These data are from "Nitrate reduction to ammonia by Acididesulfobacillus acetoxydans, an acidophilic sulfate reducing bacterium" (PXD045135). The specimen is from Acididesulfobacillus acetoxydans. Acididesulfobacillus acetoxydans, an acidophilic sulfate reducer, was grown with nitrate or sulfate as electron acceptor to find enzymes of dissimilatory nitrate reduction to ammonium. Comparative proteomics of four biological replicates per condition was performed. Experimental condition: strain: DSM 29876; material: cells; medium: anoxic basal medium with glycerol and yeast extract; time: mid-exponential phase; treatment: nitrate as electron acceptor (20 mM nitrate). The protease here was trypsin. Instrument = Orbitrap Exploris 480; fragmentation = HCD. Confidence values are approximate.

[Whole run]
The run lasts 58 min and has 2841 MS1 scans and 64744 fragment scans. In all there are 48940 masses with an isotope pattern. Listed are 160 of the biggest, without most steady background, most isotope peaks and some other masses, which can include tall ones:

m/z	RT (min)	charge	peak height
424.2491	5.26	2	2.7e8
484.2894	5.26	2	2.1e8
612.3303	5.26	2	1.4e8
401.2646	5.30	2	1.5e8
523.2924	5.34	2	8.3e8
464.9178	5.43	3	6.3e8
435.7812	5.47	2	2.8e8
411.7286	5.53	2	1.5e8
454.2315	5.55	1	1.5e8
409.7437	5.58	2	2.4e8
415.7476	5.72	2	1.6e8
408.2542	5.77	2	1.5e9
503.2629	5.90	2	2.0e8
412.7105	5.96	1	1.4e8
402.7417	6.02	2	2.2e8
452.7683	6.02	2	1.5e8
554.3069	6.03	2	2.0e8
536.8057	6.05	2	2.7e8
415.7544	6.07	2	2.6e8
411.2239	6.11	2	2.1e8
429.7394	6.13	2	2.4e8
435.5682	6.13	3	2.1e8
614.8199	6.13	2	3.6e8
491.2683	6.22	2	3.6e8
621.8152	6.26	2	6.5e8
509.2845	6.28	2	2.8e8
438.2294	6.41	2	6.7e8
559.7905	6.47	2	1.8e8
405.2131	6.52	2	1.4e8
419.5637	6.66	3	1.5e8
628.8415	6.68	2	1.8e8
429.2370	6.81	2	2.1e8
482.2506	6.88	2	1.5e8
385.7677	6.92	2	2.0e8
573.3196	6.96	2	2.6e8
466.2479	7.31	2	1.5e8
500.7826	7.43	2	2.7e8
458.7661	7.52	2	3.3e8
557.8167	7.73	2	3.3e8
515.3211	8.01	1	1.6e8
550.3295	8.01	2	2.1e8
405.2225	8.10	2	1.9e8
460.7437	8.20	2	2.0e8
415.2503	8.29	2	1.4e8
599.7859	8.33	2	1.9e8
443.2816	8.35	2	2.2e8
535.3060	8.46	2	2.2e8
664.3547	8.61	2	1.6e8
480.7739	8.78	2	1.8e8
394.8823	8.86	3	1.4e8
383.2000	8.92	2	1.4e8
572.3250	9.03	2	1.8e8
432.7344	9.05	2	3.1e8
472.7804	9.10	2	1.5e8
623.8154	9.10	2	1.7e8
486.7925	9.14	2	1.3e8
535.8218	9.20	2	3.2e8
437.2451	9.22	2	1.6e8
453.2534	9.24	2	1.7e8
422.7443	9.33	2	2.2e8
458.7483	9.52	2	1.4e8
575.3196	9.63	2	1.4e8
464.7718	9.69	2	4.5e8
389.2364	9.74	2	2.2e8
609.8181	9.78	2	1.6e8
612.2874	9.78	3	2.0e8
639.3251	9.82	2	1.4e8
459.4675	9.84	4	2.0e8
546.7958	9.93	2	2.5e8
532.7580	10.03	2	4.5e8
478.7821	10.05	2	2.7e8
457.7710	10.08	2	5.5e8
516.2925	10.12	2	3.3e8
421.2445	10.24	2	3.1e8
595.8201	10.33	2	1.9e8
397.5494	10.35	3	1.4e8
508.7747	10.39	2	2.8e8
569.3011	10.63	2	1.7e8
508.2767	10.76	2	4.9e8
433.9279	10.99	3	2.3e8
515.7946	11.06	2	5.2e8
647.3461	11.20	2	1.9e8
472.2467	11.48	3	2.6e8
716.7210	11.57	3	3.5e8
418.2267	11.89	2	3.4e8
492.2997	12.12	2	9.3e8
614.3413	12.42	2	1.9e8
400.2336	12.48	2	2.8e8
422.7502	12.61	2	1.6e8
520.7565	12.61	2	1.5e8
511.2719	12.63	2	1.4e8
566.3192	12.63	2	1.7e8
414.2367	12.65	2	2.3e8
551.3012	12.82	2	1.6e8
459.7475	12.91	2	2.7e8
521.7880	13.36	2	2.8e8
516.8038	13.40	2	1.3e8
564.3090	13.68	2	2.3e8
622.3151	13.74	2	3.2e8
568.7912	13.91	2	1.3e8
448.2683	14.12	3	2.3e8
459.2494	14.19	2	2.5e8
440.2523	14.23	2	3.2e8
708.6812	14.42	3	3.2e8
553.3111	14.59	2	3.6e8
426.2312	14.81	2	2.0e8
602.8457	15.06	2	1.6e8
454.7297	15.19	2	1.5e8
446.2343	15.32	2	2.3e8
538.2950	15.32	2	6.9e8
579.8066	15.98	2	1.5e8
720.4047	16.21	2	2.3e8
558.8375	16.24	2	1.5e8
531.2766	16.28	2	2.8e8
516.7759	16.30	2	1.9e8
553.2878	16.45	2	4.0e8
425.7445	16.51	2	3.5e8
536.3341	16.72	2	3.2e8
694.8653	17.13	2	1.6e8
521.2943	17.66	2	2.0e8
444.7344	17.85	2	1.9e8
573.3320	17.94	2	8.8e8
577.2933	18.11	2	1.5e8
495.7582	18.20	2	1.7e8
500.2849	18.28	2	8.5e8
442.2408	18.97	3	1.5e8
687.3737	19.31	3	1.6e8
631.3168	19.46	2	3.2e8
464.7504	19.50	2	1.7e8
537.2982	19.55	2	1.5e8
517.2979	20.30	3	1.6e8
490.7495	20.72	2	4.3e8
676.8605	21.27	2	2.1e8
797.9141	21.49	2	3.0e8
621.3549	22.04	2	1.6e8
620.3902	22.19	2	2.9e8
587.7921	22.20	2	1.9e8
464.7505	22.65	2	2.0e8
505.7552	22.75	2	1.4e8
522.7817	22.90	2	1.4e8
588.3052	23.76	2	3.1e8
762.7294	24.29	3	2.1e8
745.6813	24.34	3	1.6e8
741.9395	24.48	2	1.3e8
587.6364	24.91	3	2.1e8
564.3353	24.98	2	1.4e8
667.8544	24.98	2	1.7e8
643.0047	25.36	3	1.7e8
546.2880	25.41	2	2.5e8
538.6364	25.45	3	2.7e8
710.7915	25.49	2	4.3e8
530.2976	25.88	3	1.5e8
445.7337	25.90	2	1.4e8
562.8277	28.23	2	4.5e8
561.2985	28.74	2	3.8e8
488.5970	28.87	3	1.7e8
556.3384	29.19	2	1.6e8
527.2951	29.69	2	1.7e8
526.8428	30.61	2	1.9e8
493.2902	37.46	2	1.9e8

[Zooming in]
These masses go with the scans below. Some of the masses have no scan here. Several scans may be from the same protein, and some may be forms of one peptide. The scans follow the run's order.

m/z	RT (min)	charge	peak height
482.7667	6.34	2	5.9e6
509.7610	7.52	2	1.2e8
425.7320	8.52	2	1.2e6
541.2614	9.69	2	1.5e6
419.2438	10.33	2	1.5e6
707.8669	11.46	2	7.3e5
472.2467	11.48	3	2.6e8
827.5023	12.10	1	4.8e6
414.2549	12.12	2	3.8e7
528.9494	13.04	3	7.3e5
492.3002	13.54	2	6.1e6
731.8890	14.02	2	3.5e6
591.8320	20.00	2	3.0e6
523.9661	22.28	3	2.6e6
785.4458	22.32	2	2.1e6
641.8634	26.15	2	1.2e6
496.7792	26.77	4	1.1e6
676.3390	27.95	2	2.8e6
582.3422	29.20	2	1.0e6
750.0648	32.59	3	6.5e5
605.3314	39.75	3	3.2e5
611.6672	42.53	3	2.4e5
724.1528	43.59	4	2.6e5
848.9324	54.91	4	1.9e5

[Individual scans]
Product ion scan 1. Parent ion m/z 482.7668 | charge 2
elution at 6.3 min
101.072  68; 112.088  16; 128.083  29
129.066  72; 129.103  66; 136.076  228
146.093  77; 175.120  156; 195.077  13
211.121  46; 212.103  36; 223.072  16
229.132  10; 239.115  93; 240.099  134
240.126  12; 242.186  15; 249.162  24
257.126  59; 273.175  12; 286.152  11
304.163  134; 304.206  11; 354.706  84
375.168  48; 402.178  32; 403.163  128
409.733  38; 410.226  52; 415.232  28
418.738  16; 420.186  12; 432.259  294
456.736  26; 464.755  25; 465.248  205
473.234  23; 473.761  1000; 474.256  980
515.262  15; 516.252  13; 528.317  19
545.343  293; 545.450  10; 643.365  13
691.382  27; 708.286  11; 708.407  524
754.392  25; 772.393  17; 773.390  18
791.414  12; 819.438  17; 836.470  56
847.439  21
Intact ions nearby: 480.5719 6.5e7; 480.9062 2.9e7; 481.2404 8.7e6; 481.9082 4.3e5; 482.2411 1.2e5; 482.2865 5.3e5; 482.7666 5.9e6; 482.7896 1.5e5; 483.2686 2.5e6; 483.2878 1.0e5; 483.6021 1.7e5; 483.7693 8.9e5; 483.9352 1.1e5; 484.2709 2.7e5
Peak assignments: 175.120: y1 +R, 304.163: y2 +E, 432.259: y3 +K, 545.343: y4 +L, 273.175: y4²⁺, 708.407: y5 +Y, 354.706: y5²⁺, 836.470: y6 +Q, 418.738: y6²⁺, 257.126: b2 +QQ, 420.186: b3 +Y, 286.152: y2-H2O, 415.232: y3-NH3, 528.317: y4-NH3, 691.382: y5-NH3, 819.438: y6-NH3, 409.733: y6-H2O²⁺, 410.226: y6-NH3²⁺, 239.115: b2-H2O, 240.099: b2-NH3, 402.178: b3-H2O, 403.163: b3-NH3, 515.262: b4-H2O, 516.252: b4-NH3, 643.365: b5-H2O, 773.390: b6-NH3, 101.072: a1, 229.132: a2, 473.761: p-H2O²⁺, 474.256: p-NH3²⁺, 242.186: internal-LK, 112.088: imm R-NH3, 136.076: imm Y
Likeliest peptide: QQYLKER (prob. 99%)
Source protein: Radical SAM domain protein (DEACI_0050, A0A8S0W1K2)

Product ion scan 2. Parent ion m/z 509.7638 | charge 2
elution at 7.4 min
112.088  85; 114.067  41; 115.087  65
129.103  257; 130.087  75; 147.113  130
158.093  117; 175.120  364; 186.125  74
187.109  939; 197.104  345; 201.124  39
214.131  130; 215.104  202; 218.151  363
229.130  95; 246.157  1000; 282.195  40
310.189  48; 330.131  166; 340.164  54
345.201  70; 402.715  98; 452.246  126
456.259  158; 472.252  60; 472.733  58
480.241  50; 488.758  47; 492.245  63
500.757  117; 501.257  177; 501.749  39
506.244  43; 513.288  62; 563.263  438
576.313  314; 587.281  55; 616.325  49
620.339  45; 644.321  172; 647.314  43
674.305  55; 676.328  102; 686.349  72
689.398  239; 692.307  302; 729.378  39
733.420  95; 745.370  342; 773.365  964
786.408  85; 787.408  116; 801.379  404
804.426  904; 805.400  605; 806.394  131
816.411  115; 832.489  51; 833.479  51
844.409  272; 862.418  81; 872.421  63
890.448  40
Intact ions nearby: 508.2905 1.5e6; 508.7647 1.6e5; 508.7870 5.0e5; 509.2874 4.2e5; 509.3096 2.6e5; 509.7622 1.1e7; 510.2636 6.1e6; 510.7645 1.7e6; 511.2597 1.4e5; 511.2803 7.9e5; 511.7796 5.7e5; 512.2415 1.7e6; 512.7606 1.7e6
Peak assignments: 147.113: y1 +K, 218.151: y2 +A, 576.313: y5 +SRD, 689.398: y6 +I, 345.201: y6²⁺, 804.426: y7 +D, 402.715: y7²⁺, 452.246: y8²⁺ +V, 215.104: b2 +DV, 330.131: b3 +D, 686.349: b6 +ISR, 801.379: b7 +D, 872.421: b8 +A, 129.103: y1-H2O, 130.087: y1-NH3, 201.124: y2-NH3, 472.252: y4-NH3, 786.408: y7-H2O, 187.109: a2, 500.757: p-H2O²⁺, 501.257: p-NH3²⁺, 112.088: imm R-NH3
Likeliest peptide: DVDISRDAK (prob. 90%)
Source protein: Glutaredoxin (DEACI_2470, A0A8S0WZ48)
Looks chimeric with: GRIEGMEAR [z=2] - 175.120: y1, 214.131: b2, 246.157: y2, 456.259: b4, 506.244: y4, 563.263: y5, 644.321: b6, 692.307: y6, 773.365: b7

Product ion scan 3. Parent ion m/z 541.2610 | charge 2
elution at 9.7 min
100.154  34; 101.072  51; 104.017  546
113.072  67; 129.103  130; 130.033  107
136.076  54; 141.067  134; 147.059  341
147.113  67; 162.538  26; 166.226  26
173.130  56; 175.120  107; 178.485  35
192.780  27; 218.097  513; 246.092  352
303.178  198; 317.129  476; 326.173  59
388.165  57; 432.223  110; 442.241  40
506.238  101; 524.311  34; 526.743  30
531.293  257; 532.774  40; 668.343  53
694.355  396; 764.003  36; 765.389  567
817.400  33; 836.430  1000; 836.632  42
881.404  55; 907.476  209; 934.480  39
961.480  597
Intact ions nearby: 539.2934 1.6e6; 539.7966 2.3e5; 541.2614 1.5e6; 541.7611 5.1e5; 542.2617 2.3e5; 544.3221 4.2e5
Peak assignments: nothing assigned
Likeliest peptide: unassigned

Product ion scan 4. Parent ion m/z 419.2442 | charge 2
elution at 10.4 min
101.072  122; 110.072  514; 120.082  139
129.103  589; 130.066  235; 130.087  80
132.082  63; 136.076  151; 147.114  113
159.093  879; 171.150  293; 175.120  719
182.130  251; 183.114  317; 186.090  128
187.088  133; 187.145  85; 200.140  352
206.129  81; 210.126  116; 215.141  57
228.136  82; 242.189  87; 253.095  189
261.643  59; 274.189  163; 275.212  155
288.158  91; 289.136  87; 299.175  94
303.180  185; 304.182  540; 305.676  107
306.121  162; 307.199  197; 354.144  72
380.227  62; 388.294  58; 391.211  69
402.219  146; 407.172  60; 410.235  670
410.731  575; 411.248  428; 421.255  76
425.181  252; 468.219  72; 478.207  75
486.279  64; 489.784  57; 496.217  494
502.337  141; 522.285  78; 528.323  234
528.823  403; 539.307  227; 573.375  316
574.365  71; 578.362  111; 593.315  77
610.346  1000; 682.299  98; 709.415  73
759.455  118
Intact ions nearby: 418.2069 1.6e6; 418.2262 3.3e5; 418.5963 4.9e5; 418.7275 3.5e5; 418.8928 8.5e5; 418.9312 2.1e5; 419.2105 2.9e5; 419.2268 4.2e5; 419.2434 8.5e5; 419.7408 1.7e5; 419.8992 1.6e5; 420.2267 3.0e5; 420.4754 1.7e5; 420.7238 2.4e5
Peak assignments: 175.120: y1 +R, 274.189: y2 +V, 411.248: y3 +H, 539.307: y4 +Q, 610.346: y5 +A, 305.676: y5²⁺, 709.415: y6 +V, 228.136: b2 +QV, 299.175: b3 +A, 522.285: y4-NH3, 261.643: y4-NH3²⁺, 593.315: y5-NH3, 210.126: b2-H2O, 101.072: a1, 200.140: a2, 410.235: p-H2O²⁺, 410.731: p-NH3²⁺, 110.072: imm H
Likeliest peptide: QVAQHVR (prob. 90%)
Source protein: Malate dehydrogenase (Oxaloacetate-decarboxylating) (DEACI_2825, A0A8S0XCG2)

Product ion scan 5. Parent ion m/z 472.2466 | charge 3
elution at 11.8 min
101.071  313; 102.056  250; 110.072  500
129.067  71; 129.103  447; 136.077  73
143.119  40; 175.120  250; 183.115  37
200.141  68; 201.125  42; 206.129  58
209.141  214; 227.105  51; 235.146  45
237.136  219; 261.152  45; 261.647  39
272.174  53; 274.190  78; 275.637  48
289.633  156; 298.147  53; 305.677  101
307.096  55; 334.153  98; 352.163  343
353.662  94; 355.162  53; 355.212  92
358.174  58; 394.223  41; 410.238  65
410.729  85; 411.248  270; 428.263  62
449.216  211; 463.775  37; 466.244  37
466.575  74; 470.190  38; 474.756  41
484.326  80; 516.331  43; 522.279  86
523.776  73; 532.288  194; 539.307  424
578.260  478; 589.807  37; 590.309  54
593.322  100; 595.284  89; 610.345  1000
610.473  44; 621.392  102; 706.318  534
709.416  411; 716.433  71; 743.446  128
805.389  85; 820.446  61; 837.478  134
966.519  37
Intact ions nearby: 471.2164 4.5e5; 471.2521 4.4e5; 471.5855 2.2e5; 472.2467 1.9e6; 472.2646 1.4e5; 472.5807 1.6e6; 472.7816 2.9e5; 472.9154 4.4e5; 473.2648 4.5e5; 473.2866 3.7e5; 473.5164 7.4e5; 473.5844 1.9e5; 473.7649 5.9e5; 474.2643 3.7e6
Relative to scan 4, the neutral mass is about 577.24 Da heavier. Recurring here: that scan's y1, y2, y3, y4, y5, y5²⁺ and y6. Moved by the same mass: that scan's b2 to 805.389 (b7 here).
Peak assignments: 175.120: y1 +R, 274.190: y2 +V, 411.248: y3 +H, 206.129: y3²⁺, 539.307: y4 +Q, 610.345: y5 +A, 305.677: y5²⁺, 709.416: y6 +V, 355.212: y6²⁺, 837.478: y7 +Q, 966.519: y8 +E, 532.288: y9²⁺ +P, 589.807: y10²⁺ +D, 237.136: b2 +HV, 352.163: b3 +D, 449.216: b4 +P, 578.260: b5 +E, 289.633: b5²⁺, 706.318: b6 +Q, 353.662: b6²⁺, 805.389: b7 +V, 394.223: y3-NH3, 522.279: y4-NH3, 261.647: y4-NH3²⁺, 593.322: y5-NH3, 820.446: y7-NH3, 410.729: y7-NH3²⁺, 474.756: y8-H2O²⁺, 523.776: y9-NH3²⁺, 334.153: b3-H2O, 209.141: a2, 466.244: p-H2O³⁺, 466.575: p-NH3³⁺, 227.105: internal-PE, 355.162: internal-PEQ, 470.190: internal-DPEQ, 101.071: imm Q, 102.056: imm E, 110.072: imm H, 590.309: y10²⁺ 13C
Likeliest peptide: HVDPEQVAQHVR (prob. 99%)
Source protein: Malate dehydrogenase (Oxaloacetate-decarboxylating) (DEACI_2825, A0A8S0XCG2)

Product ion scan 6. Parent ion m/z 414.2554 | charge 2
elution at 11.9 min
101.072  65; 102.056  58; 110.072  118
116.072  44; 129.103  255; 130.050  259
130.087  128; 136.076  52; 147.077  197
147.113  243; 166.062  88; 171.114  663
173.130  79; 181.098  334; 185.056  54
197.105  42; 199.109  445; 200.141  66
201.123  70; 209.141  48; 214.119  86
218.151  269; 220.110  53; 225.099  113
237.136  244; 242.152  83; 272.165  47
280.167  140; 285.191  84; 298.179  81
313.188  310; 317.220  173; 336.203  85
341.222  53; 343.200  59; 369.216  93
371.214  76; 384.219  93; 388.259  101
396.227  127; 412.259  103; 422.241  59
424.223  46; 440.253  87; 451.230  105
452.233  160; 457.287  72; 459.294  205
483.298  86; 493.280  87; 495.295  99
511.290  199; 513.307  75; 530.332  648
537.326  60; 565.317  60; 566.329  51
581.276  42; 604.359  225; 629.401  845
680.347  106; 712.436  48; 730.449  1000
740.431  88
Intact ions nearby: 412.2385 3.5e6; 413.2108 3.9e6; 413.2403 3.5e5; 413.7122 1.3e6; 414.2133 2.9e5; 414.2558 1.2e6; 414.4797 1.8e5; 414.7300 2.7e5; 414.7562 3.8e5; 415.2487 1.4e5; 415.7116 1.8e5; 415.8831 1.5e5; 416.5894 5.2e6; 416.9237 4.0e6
Peak assignments: 147.113: y1 +K, 218.151: y2 +A, 317.220: y3 +V, 388.259: y4 +A, 459.294: y5 +A, 530.332: y6 +A, 629.401: y7 +V, 730.449: y8 +T, 199.109: b2 +PT, 298.179: b3 +V, 369.216: b4 +A, 440.253: b5 +A, 511.290: b6 +A, 129.103: y1-H2O, 130.087: y1-NH3, 200.141: y2-H2O, 201.123: y2-NH3, 513.307: y6-NH3, 712.436: y8-H2O, 181.098: b2-H2O, 280.167: b3-H2O, 422.241: b5-H2O, 493.280: b6-H2O, 171.114: a2, 341.222: a4, 412.259: a5, 483.298: a6, 214.119: internal-AAA, 242.152: internal-VAA, 313.188: internal-VAAA, 343.200: internal-TVAA
Likeliest peptide: PTVAAAVAK (prob. 99%)
Source protein: Malate dehydrogenase (Oxaloacetate-decarboxylating) (DEACI_2825, A0A8S0XCG2)

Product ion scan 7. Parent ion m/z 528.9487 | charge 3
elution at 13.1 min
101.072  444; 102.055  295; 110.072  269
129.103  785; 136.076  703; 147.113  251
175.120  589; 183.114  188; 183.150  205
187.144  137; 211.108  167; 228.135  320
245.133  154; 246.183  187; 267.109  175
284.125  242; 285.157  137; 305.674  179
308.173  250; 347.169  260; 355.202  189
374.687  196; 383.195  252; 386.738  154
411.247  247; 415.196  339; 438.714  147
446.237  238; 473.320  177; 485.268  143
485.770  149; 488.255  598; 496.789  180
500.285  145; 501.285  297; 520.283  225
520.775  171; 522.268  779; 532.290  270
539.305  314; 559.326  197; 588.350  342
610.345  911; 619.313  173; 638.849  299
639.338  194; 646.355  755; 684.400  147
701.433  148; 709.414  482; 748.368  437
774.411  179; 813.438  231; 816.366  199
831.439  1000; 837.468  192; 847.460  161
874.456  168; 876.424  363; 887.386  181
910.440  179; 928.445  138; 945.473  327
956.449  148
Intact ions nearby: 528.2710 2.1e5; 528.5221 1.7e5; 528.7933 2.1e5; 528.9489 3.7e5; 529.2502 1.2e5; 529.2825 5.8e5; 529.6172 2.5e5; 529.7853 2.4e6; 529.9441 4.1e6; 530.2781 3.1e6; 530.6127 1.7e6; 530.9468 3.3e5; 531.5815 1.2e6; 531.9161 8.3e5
Relative to scan 5, this peptide measures about 170.11 Da heavier. Recurring here: scan 5's y3, y4, y5, y5²⁺, y6, y6²⁺, y7 and y9²⁺. Shifted by that mass, divided by the ion's charge: that scan's b3 to 522.268 (b4 here), b4 to 619.313 (b5 here), b5 to 748.368 (b6 here), b5²⁺ to 374.687 (b6²⁺ here), b6 to 876.424 (b7 here).
Peak assignments: 175.120: y1 +R, 411.247: y3 +HV, 539.305: y4 +Q, 610.345: y5 +A, 305.674: y5²⁺, 709.414: y6 +V, 355.202: y6²⁺, 837.468: y7 +Q, 532.290: y9²⁺ +PE, 639.338: y11²⁺ +VD, 308.173: b2 +K(+42.01)H, 522.268: b4 +VD, 619.313: b5 +P, 748.368: b6 +E, 374.687: b6²⁺, 876.424: b7 +Q, 438.714: b7²⁺, 488.255: b8²⁺ +V, 101.072: imm Q, 102.055: imm E, 110.072: imm H
Likeliest peptide: K(+42.01)HVDPEQVAQHVR (prob. 95%)
Source protein: Malate dehydrogenase (Oxaloacetate-decarboxylating) (DEACI_2825, A0A8S0XCG2)
Looks chimeric with: LNGQSLVGDR [z=2] - 228.135: b2, 285.157: b3, 347.169: y3, 446.237: y4, 559.326: y5, 646.355: y6, 774.411: y7, 831.439: y8, 945.473: y9

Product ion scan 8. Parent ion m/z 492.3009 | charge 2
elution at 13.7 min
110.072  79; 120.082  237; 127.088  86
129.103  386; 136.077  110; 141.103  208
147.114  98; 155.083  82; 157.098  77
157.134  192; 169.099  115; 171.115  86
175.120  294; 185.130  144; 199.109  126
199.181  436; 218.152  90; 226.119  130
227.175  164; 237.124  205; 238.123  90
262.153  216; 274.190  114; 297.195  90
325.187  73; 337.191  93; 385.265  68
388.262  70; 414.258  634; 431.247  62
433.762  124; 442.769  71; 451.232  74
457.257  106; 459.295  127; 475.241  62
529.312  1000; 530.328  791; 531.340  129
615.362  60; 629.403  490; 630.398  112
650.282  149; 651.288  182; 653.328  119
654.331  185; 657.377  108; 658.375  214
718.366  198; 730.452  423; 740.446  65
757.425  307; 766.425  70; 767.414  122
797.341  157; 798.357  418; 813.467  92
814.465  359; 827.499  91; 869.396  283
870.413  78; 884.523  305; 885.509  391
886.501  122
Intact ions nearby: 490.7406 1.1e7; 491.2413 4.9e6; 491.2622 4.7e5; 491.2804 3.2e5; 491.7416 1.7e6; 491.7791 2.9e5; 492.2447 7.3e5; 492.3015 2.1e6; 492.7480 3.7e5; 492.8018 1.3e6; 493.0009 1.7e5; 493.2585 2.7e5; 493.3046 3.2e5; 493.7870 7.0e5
Against scan 6, this peptide measures about 156.09 Da heavier. The peaks in common include scan 6's y1, y2, y4, y5, y6, y7 and y8.
Peak assignments: 147.114: y1 +K, 218.152: y2 +A, 388.262: y4 +AV, 459.295: y5 +A, 530.328: y6 +A, 629.403: y7 +V, 730.452: y8 +T, 827.499: y9 +P, 414.258: y9²⁺, 884.523: y10 +G, 442.769: y10²⁺, 157.098: b2 +VG, 433.762: y10-H2O²⁺, 337.191: b4-H2O, 129.103: a2
Likeliest peptide: VGPTVAAAVAK (prob. 99%)
Source protein: Malate dehydrogenase (Oxaloacetate-decarboxylating) (DEACI_2825, A0A8S0XCG2)

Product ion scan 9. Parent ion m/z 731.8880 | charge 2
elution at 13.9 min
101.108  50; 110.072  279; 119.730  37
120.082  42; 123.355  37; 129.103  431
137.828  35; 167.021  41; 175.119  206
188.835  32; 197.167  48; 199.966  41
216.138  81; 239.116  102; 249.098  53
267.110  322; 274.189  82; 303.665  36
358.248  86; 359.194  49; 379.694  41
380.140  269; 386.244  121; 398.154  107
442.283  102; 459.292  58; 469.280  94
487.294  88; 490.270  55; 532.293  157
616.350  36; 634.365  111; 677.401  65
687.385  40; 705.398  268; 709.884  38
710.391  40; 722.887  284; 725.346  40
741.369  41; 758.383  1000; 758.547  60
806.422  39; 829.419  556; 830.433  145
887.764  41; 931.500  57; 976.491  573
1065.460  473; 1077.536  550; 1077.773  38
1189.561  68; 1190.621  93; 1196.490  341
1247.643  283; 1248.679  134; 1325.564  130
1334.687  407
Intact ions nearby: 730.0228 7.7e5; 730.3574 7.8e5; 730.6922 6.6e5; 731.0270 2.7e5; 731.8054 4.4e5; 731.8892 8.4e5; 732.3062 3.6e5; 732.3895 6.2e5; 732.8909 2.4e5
Peak assignments: 175.119: y1 +R, 532.293: y5, 758.383: y7 +PE, 379.694: y7²⁺, 829.419: y8 +A, 976.491: y9 +F, 1077.536: y10 +T, 1190.621: y11 +L, 1247.643: y12 +G, 1334.687: y13 +S, 216.138: b2 +KS, 386.244: b4 +GL, 487.294: b5 +T, 634.365: b6 +F, 705.398: b7 +A, 931.500: b9 +PE, 741.369: y7-NH3, 469.280: b5-H2O, 616.350: b6-H2O, 687.385: b7-H2O, 101.108: a1, 358.248: a4, 459.292: a5, 677.401: a7, 722.887: p-H2O²⁺, 359.194: internal-SGLT, 120.082: imm F
Likeliest peptide: KSGLTFAPEAGTQR (prob. 99%)
Source protein: Radical SAM domain protein (DEACI_0050, A0A8S0W1K2)

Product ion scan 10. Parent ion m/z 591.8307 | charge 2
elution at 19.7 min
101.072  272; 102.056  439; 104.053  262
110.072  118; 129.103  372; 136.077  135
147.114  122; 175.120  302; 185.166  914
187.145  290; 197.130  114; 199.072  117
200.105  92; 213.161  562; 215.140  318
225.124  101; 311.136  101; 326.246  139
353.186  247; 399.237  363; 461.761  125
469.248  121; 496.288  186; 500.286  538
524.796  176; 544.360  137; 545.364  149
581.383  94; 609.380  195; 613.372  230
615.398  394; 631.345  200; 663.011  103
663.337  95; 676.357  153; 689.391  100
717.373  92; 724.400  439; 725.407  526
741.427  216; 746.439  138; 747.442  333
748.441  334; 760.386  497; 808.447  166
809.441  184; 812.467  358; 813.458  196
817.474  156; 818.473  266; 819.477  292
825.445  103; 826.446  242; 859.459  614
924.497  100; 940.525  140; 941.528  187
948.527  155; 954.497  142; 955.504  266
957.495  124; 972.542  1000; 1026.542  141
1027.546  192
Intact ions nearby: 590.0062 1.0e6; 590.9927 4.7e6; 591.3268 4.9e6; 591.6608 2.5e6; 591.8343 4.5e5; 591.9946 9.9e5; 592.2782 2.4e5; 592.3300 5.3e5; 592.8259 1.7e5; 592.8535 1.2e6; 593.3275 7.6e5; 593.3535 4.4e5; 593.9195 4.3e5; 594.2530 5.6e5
Peak assignments: 175.120: y1 +R, 500.286: y4 +PEV, 613.372: y5 +I, 741.427: y6 +Q, 812.467: y7 +A, 940.525: y8 +Q, 724.400: y6-NH3, 461.761: y8-H2O²⁺, 225.124: b2-H2O, 353.186: b3-H2O, 102.056: a1, 215.140: a2, 101.072: imm Q
Likeliest peptide: EIQAQIPEVR (prob. 99%)
Source protein: Glutamate racemase (murI, A0A8S0XA50)
Looks chimeric with: RIEPLDTEAMAQIRK [z=3] - 147.114: y1, 399.237: b3, 496.288: b4, 544.360: y4, 615.398: y5, 746.439: y6, 817.474: y7, 825.445: b7, 954.497: b8

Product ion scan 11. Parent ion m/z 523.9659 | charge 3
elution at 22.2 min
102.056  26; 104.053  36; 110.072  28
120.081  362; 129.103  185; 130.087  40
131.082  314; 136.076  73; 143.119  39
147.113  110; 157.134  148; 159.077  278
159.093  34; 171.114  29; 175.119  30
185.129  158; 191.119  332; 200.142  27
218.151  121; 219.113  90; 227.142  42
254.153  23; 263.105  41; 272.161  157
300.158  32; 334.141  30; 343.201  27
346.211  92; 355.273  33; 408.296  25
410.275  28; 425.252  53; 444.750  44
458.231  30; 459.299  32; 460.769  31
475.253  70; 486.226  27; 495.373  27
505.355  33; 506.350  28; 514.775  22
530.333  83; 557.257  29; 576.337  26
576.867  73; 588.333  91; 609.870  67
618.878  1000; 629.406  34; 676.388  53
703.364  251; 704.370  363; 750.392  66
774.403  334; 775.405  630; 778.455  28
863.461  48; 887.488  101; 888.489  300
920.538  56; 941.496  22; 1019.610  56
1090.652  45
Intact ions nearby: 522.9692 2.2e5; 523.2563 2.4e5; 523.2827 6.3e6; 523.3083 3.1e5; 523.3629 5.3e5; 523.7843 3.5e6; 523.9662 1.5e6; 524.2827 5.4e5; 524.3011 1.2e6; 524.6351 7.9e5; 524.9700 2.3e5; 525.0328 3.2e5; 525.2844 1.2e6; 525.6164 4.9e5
Relative to scan 8, the neutral mass is about 586.29 Da heavier. Shared peaks include scan 8's y1, y2, y5, y6 and y7.
Peak assignments: 147.113: y1 +K, 218.151: y2 +A, 459.299: y5 +AAV, 530.333: y6 +A, 629.406: y7 +V, 618.878: y13²⁺, 676.388: y14²⁺ +D, 219.113: b2 +AF, 334.141: b3 +D, 941.496: b9, 129.103: y1-H2O, 130.087: y1-NH3, 200.142: y2-H2O, 609.870: y13-H2O²⁺, 191.119: a2, 254.153: internal-VGP, 120.081: imm F
Likeliest peptide: AFDPRVGPTVAAAVAK (prob. 90%)
Source protein: Malate dehydrogenase (Oxaloacetate-decarboxylating) (DEACI_2825, A0A8S0XCG2)
Looks chimeric with: SALADLEGAAK [z=2] - 159.077: b2, 272.161: b3, 343.201: b4, 346.211: y4, 475.253: y5, 703.364: y7, 774.403: y8, 887.488: y9

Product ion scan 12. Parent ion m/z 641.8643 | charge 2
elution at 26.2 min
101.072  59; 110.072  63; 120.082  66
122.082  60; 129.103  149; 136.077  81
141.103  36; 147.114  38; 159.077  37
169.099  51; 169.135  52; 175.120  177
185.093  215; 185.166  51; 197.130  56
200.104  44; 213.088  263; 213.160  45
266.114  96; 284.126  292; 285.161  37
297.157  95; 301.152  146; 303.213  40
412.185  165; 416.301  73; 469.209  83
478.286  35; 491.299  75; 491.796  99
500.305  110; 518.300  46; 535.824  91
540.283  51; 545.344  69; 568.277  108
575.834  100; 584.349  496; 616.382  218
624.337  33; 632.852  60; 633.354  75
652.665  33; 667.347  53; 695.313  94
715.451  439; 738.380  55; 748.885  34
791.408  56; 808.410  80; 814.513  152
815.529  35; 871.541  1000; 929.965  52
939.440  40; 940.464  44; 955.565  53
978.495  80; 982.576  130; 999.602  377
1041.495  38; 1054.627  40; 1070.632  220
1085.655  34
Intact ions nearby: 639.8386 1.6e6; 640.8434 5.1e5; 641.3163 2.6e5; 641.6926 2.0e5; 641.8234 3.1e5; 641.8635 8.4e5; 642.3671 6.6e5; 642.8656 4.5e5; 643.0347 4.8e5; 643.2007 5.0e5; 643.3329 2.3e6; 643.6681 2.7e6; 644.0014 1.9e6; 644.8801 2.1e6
Peak assignments: 175.120: y1 +R, 303.213: y2 +K, 416.301: y3 +L, 545.344: y4 +E, 616.382: y5 +A, 715.451: y6 +V, 814.513: y7 +V, 871.541: y8 +G, 999.602: y9 +Q, 500.305: y9²⁺, 1070.632: y10 +A, 535.824: y10²⁺, 584.349: y11²⁺ +P, 213.088: b2 +DP, 284.126: b3 +A, 412.185: b4 +Q, 469.209: b5 +G, 568.277: b6 +V, 667.347: b7 +V, 738.380: b8 +A, 982.576: y9-NH3, 491.299: y9-H2O²⁺, 491.796: y9-NH3²⁺, 575.834: y11-NH3²⁺, 266.114: b3-H2O, 185.093: a2, 540.283: a6, 632.852: p-H2O²⁺, 633.354: p-NH3²⁺, 141.103: internal-PA-CO, 169.099: internal-PA, 200.104: internal-AQ, 297.157: internal-PAQ, 101.072: imm Q
Likeliest peptide: DPAQGVVAELKR (prob. 99%)
Source protein: Glutamate racemase (murI, A0A8S0XA50)

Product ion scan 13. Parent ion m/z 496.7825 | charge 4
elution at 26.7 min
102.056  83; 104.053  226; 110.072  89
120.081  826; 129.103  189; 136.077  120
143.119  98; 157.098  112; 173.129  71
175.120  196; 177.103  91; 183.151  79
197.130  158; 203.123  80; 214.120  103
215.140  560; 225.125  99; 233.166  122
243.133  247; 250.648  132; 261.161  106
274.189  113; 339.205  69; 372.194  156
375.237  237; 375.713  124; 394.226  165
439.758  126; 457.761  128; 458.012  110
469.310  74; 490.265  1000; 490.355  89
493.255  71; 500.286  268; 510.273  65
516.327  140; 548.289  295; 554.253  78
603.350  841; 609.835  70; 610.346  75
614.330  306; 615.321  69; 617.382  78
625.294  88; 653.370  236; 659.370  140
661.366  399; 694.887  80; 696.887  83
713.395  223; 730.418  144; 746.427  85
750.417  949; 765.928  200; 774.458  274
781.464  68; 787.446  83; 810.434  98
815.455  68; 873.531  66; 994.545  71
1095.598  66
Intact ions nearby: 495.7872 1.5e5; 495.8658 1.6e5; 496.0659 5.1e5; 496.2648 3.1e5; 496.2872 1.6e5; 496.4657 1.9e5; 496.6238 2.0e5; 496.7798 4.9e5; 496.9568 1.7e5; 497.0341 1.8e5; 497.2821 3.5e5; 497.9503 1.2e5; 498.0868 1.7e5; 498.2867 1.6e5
Peak assignments: 617.382: y6, 746.427: y7 +E, 510.273: y10²⁺ +AAM, 609.835: y12²⁺ +AK, 659.370: y13²⁺ +V, 694.887: y14²⁺ +A, 730.418: y15²⁺ +A, 765.928: y16²⁺ +A, 815.455: y17²⁺ +V, 457.761: y19⁴⁺ +PT, 157.098: b2 +VG, 129.103: a2, 102.056: imm E, 104.053: imm M, 458.012: y19⁴⁺ 13C
Likeliest peptide: VGPTVAAAVAKAAMESGVARK (prob. 90%)
Source protein: Malate dehydrogenase (Oxaloacetate-decarboxylating) (DEACI_2825, A0A8S0XCG2)
Looks chimeric with: RYIDLIVNPEVR [z=3] - 175.120: y1, 274.189: y2, 500.286: y4, 548.289: b4, 614.330: y5, 661.366: b5, 713.395: y6, 774.458: b6

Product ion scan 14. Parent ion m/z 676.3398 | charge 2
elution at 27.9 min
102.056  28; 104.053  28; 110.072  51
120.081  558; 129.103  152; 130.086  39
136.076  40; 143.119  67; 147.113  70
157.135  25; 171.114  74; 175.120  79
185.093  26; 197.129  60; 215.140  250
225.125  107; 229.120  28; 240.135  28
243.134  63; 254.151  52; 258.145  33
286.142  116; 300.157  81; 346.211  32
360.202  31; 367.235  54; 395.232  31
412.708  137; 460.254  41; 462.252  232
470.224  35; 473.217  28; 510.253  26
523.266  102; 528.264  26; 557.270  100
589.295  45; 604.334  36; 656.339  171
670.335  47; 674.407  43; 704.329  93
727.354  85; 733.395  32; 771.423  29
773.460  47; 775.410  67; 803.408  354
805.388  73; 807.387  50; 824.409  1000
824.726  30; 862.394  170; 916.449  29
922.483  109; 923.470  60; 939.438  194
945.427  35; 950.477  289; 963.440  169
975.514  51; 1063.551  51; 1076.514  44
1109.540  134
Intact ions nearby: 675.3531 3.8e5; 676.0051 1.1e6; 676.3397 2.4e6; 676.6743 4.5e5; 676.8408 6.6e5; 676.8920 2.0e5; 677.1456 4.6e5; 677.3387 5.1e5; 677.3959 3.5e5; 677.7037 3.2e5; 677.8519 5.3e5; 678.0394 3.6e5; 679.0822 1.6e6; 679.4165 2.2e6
Peak assignments: 175.120: y1 +R, 360.202: y3 +AN, 523.266: y4 +Y, 670.335: y5 +F, 727.354: y6 +G, 824.409: y7 +P, 412.708: y7²⁺, 939.438: y8 +D, 470.224: y8²⁺, 1109.540: y10 +GL, 243.134: b2 +EL, 300.157: b3 +G, 528.264: b5 +LD, 807.387: y7-NH3, 225.125: b2-H2O, 395.232: b4-H2O, 510.253: b5-H2O, 102.056: a1, 215.140: a2, 143.119: internal-LG-CO, 171.114: internal-LG, 229.120: internal-LD, 286.142: internal-GLD, 120.081: imm F, 136.076: imm Y
Likeliest peptide: ELGLDPGFYANR (prob. 99%)
Source protein: Radical SAM domain protein (DEACI_0050, A0A8S0W1K2)
Looks chimeric with: LRGDDVFFLTGTDENAQK [z=3] - 147.113: y1, 346.211: y3, 460.254: y4, 557.270: b5, 589.295: y5, 656.339: b6, 704.329: y6, 803.408: b7, 862.394: y8, 950.477: b8, 963.440: y9

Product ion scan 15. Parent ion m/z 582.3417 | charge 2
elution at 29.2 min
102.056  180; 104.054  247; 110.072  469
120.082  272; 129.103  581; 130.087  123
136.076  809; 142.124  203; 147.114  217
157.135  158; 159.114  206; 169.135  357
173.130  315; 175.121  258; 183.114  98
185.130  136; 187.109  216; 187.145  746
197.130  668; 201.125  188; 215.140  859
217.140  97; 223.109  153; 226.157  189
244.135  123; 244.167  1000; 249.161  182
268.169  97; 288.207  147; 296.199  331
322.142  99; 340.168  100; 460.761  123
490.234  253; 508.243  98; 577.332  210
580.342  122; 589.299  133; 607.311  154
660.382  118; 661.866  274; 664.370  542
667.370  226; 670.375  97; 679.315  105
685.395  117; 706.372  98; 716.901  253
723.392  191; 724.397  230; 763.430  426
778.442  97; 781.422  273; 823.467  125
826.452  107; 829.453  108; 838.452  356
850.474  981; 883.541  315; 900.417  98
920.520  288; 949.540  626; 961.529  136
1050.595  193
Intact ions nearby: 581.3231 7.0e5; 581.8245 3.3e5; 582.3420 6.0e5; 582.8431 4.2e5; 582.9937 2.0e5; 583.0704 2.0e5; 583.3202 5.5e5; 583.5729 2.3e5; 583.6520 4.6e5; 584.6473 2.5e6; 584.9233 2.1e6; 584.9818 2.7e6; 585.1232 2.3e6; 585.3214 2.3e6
Peak assignments: 147.114: y1 +K, 244.167: y2 +P, 577.332: y5 +SFV, 664.370: y6 +S, 763.430: y7 +V, 850.474: y8 +S, 949.540: y9 +V, 1050.595: y10 +T, 215.140: b2 +LT, 920.520: b9, 129.103: y1-H2O, 130.087: y1-NH3, 226.157: y2-H2O, 197.130: b2-H2O, 296.199: b3-H2O, 187.145: a2, 159.114: internal-VS-CO, 173.130: internal-TV-CO, 183.114: internal-TV-H2O, 187.109: internal-VS, 201.125: internal-TV, 322.142: internal-SSF, 120.082: imm F
Likeliest peptide: LTVSVSSFVPK (prob. 99%)
Source protein: Radical SAM domain protein (DEACI_0050, A0A8S0W1K2)

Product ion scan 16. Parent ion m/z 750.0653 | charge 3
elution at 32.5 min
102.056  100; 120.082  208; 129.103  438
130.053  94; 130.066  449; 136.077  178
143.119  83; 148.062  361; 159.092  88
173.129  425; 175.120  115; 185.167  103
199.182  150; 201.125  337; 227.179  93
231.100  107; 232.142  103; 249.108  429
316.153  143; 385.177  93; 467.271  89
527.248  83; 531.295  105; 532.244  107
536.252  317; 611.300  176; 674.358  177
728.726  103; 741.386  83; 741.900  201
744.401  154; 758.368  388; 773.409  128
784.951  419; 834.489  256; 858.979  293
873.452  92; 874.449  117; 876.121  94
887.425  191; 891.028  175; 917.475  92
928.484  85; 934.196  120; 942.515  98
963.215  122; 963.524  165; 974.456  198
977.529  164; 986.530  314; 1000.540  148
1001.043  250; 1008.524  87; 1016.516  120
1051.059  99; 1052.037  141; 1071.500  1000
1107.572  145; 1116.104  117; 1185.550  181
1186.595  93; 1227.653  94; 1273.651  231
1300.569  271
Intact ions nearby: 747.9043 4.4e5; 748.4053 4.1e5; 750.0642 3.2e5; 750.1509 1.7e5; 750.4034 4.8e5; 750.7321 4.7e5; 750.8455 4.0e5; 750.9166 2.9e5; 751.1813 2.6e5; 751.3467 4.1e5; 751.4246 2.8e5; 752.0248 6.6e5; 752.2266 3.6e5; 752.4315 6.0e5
Peak assignments: 148.062: y1 +E, 249.108: y2 +T, 532.244: y4 +PW, 942.515: b9, 1227.653: b12 +IGD, 858.979: b16²⁺, 1000.540: b18²⁺ +PW, 1051.059: b19²⁺ +T, 231.100: y2-H2O, 873.452: y15-H2O²⁺, 129.103: a2, 102.056: imm E, 136.077: imm Y, 159.092: imm W, 1001.043: b18²⁺ 13C
Likeliest peptide: VGNTLLKESIGDVRYAPWTE (prob. 90%)
Source protein: Glutamate racemase (murI, A0A8S0XA50)
Looks chimeric with: SLDNPSEFFMTGR [z=2] - 175.120: y1, 201.125: b2, 232.142: y2, 316.153: b3, 527.248: b5, 611.300: y5, 758.368: y6, 1071.500: y9, 1300.569: y11

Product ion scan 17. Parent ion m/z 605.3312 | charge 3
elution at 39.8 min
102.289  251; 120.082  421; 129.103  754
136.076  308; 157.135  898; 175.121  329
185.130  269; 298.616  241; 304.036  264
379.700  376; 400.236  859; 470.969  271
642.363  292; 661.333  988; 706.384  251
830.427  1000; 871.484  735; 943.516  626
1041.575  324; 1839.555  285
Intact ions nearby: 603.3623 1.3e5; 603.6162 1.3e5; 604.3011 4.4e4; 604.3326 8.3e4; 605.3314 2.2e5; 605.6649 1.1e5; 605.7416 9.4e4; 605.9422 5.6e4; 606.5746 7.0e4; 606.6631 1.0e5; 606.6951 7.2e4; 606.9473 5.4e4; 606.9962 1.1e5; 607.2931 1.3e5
Peak assignments: 175.121: y1 +R, 400.236: y4 +PGA, 642.363: y6 +IE, 830.427: y8 +GM, 943.516: y9 +I, 661.333: b5, 379.700: b6²⁺ +P, 871.484: b7 +I, 1041.575: b9 +IG, 120.082: imm F
Likeliest peptide: ERFDIPIIGMIEPGAR (prob. 99%)
Source protein: Glutamate racemase (murI, A0A8S0XA50)

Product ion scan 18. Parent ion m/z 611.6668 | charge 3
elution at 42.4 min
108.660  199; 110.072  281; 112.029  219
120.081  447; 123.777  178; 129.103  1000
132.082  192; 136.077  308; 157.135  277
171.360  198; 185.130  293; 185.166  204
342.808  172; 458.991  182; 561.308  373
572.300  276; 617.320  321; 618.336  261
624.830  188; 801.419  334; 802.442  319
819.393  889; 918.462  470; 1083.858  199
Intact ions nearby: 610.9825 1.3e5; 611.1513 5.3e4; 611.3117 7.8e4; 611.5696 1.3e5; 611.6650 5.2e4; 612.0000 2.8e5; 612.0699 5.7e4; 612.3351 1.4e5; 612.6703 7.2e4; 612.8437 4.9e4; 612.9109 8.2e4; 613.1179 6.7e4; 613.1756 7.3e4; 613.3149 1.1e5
Peak assignments: 819.393: y7, 918.462: y8 +V, 185.130: b2 +IA, 561.308: b6, 802.442: b9 +IAG, 157.135: a2, 136.077: imm Y
Likeliest peptide: IAAAYAIAGLVSDAELER (prob. 90%)
Source protein: Malate dehydrogenase (Oxaloacetate-decarboxylating) (DEACI_2825, A0A8S0XCG2)

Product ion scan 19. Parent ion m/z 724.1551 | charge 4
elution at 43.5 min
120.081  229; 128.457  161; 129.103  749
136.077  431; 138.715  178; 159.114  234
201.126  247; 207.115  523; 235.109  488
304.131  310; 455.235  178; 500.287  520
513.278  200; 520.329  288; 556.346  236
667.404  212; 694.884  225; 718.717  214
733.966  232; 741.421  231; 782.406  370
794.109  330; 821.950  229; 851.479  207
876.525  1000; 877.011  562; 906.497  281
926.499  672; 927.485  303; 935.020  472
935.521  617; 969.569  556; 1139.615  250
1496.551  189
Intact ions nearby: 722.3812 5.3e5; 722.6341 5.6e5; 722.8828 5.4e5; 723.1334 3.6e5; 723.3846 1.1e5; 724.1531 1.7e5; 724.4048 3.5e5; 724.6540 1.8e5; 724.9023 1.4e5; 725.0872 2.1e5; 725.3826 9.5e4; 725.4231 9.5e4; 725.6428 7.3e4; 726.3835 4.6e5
Peak assignments: 500.287: y4, 741.421: y6 +QI, 906.497: y16²⁺, 935.020: y17²⁺ +G, 520.329: b5, 667.404: b6 +F, 782.406: b7 +D, 513.278: b10²⁺ +SGV, 926.499: y17-NH3²⁺, 120.081: imm F, 935.521: y17²⁺ 13C
Likeliest peptide: HIIGVFDSGVGGLTVMKEIQAQIPEVR (prob. 90%)
Source protein: Glutamate racemase (murI, A0A8S0XA50)

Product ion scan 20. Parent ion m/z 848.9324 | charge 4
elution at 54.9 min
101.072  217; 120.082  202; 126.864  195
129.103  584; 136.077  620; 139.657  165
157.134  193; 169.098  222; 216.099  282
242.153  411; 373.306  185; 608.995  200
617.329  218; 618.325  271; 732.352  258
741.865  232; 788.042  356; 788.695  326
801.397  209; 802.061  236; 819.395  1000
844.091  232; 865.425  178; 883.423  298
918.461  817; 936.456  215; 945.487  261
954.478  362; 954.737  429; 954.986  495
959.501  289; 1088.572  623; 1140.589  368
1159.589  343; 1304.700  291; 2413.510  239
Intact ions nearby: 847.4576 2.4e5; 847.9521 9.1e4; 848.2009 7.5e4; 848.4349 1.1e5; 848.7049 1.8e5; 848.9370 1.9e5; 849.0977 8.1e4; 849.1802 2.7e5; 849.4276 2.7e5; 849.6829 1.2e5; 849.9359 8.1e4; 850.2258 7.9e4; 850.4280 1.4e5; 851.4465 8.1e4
Peak assignments: 617.329: y5, 732.352: y6 +D, 819.395: y7 +S, 918.461: y8 +V, 1088.572: y10 +GL, 1159.589: y11 +A, 242.153: b3 +GAL, 101.072: a2, 136.077: imm Y
Likeliest peptide: GALDTEATGINEEMKIAAAYAIAGLVSDAELER (prob. 60%)
Source protein: Malate dehydrogenase (Oxaloacetate-decarboxylating) (DEACI_2825, A0A8S0XCG2), if the peptide is right

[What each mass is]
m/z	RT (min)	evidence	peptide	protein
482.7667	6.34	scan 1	QQYLKER	Radical SAM domain protein (A0A8S0W1K2)
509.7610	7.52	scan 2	DVDISRDAK	Glutaredoxin (A0A8S0WZ48)
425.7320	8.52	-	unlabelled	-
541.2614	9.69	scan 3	unlabelled	-
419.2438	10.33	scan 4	QVAQHVR	Malate dehydrogenase (Oxaloacetate-decarboxylating) (A0A8S0XCG2)
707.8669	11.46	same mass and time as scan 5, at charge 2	HVDPEQVAQHVR	Malate dehydrogenase (Oxaloacetate-decarboxylating) (A0A8S0XCG2)
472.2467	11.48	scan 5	HVDPEQVAQHVR	Malate dehydrogenase (Oxaloacetate-decarboxylating) (A0A8S0XCG2)
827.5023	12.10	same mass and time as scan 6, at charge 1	PTVAAAVAK	Malate dehydrogenase (Oxaloacetate-decarboxylating) (A0A8S0XCG2)
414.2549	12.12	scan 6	PTVAAAVAK	Malate dehydrogenase (Oxaloacetate-decarboxylating) (A0A8S0XCG2)
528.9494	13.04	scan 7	K(+42.01)HVDPEQVAQHVR	Malate dehydrogenase (Oxaloacetate-decarboxylating) (A0A8S0XCG2)
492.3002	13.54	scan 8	VGPTVAAAVAK	Malate dehydrogenase (Oxaloacetate-decarboxylating) (A0A8S0XCG2)
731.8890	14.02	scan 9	KSGLTFAPEAGTQR	Radical SAM domain protein (A0A8S0W1K2)
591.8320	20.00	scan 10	EIQAQIPEVR	murI
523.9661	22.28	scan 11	AFDPRVGPTVAAAVAK	Malate dehydrogenase (Oxaloacetate-decarboxylating) (A0A8S0XCG2)
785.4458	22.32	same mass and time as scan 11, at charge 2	AFDPRVGPTVAAAVAK	Malate dehydrogenase (Oxaloacetate-decarboxylating) (A0A8S0XCG2)
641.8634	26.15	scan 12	DPAQGVVAELKR	murI
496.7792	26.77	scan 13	VGPTVAAAVAKAAMESGVARK	Malate dehydrogenase (Oxaloacetate-decarboxylating) (A0A8S0XCG2)
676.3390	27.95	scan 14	ELGLDPGFYANR	Radical SAM domain protein (A0A8S0W1K2)
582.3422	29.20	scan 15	LTVSVSSFVPK	Radical SAM domain protein (A0A8S0W1K2)
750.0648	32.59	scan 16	VGNTLLKESIGDVRYAPWTE	murI
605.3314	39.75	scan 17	ERFDIPIIGMIEPGAR	murI
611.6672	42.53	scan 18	IAAAYAIAGLVSDAELER	Malate dehydrogenase (Oxaloacetate-decarboxylating) (A0A8S0XCG2)
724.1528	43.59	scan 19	HIIGVFDSGVGGLTVMKEIQAQIPEVR	murI
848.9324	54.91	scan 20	GALDTEATGINEEMKIAAAYAIAGLVSDAELER (uncertain)	Malate dehydrogenase (Oxaloacetate-decarboxylating) (A0A8S0XCG2), if the peptide is right

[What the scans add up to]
- Scans 1, 9, 14 and 15: 4 peptides of Radical SAM domain protein (DEACI_0050, A0A8S0W1K2). These scans cover residues 368-381, 450-460, 480-486 and 547-558 of its 618 residues.
- Scans 4, 5, 6, 7, 8, 11, 13 and 18: 8 peptides of Malate dehydrogenase (Oxaloacetate-decarboxylating) (DEACI_2825, A0A8S0XCG2). These scans cover residues 342-359 and 366-403 of its 409 residues. Scan 20 may belong here too.
- Scans 10, 12, 16, 17 and 19: 5 peptides of Glutamate racemase (murI, A0A8S0XA50). These scans cover residues 7-33, 89-104, 229-240 and 275-294 of its 294 residues.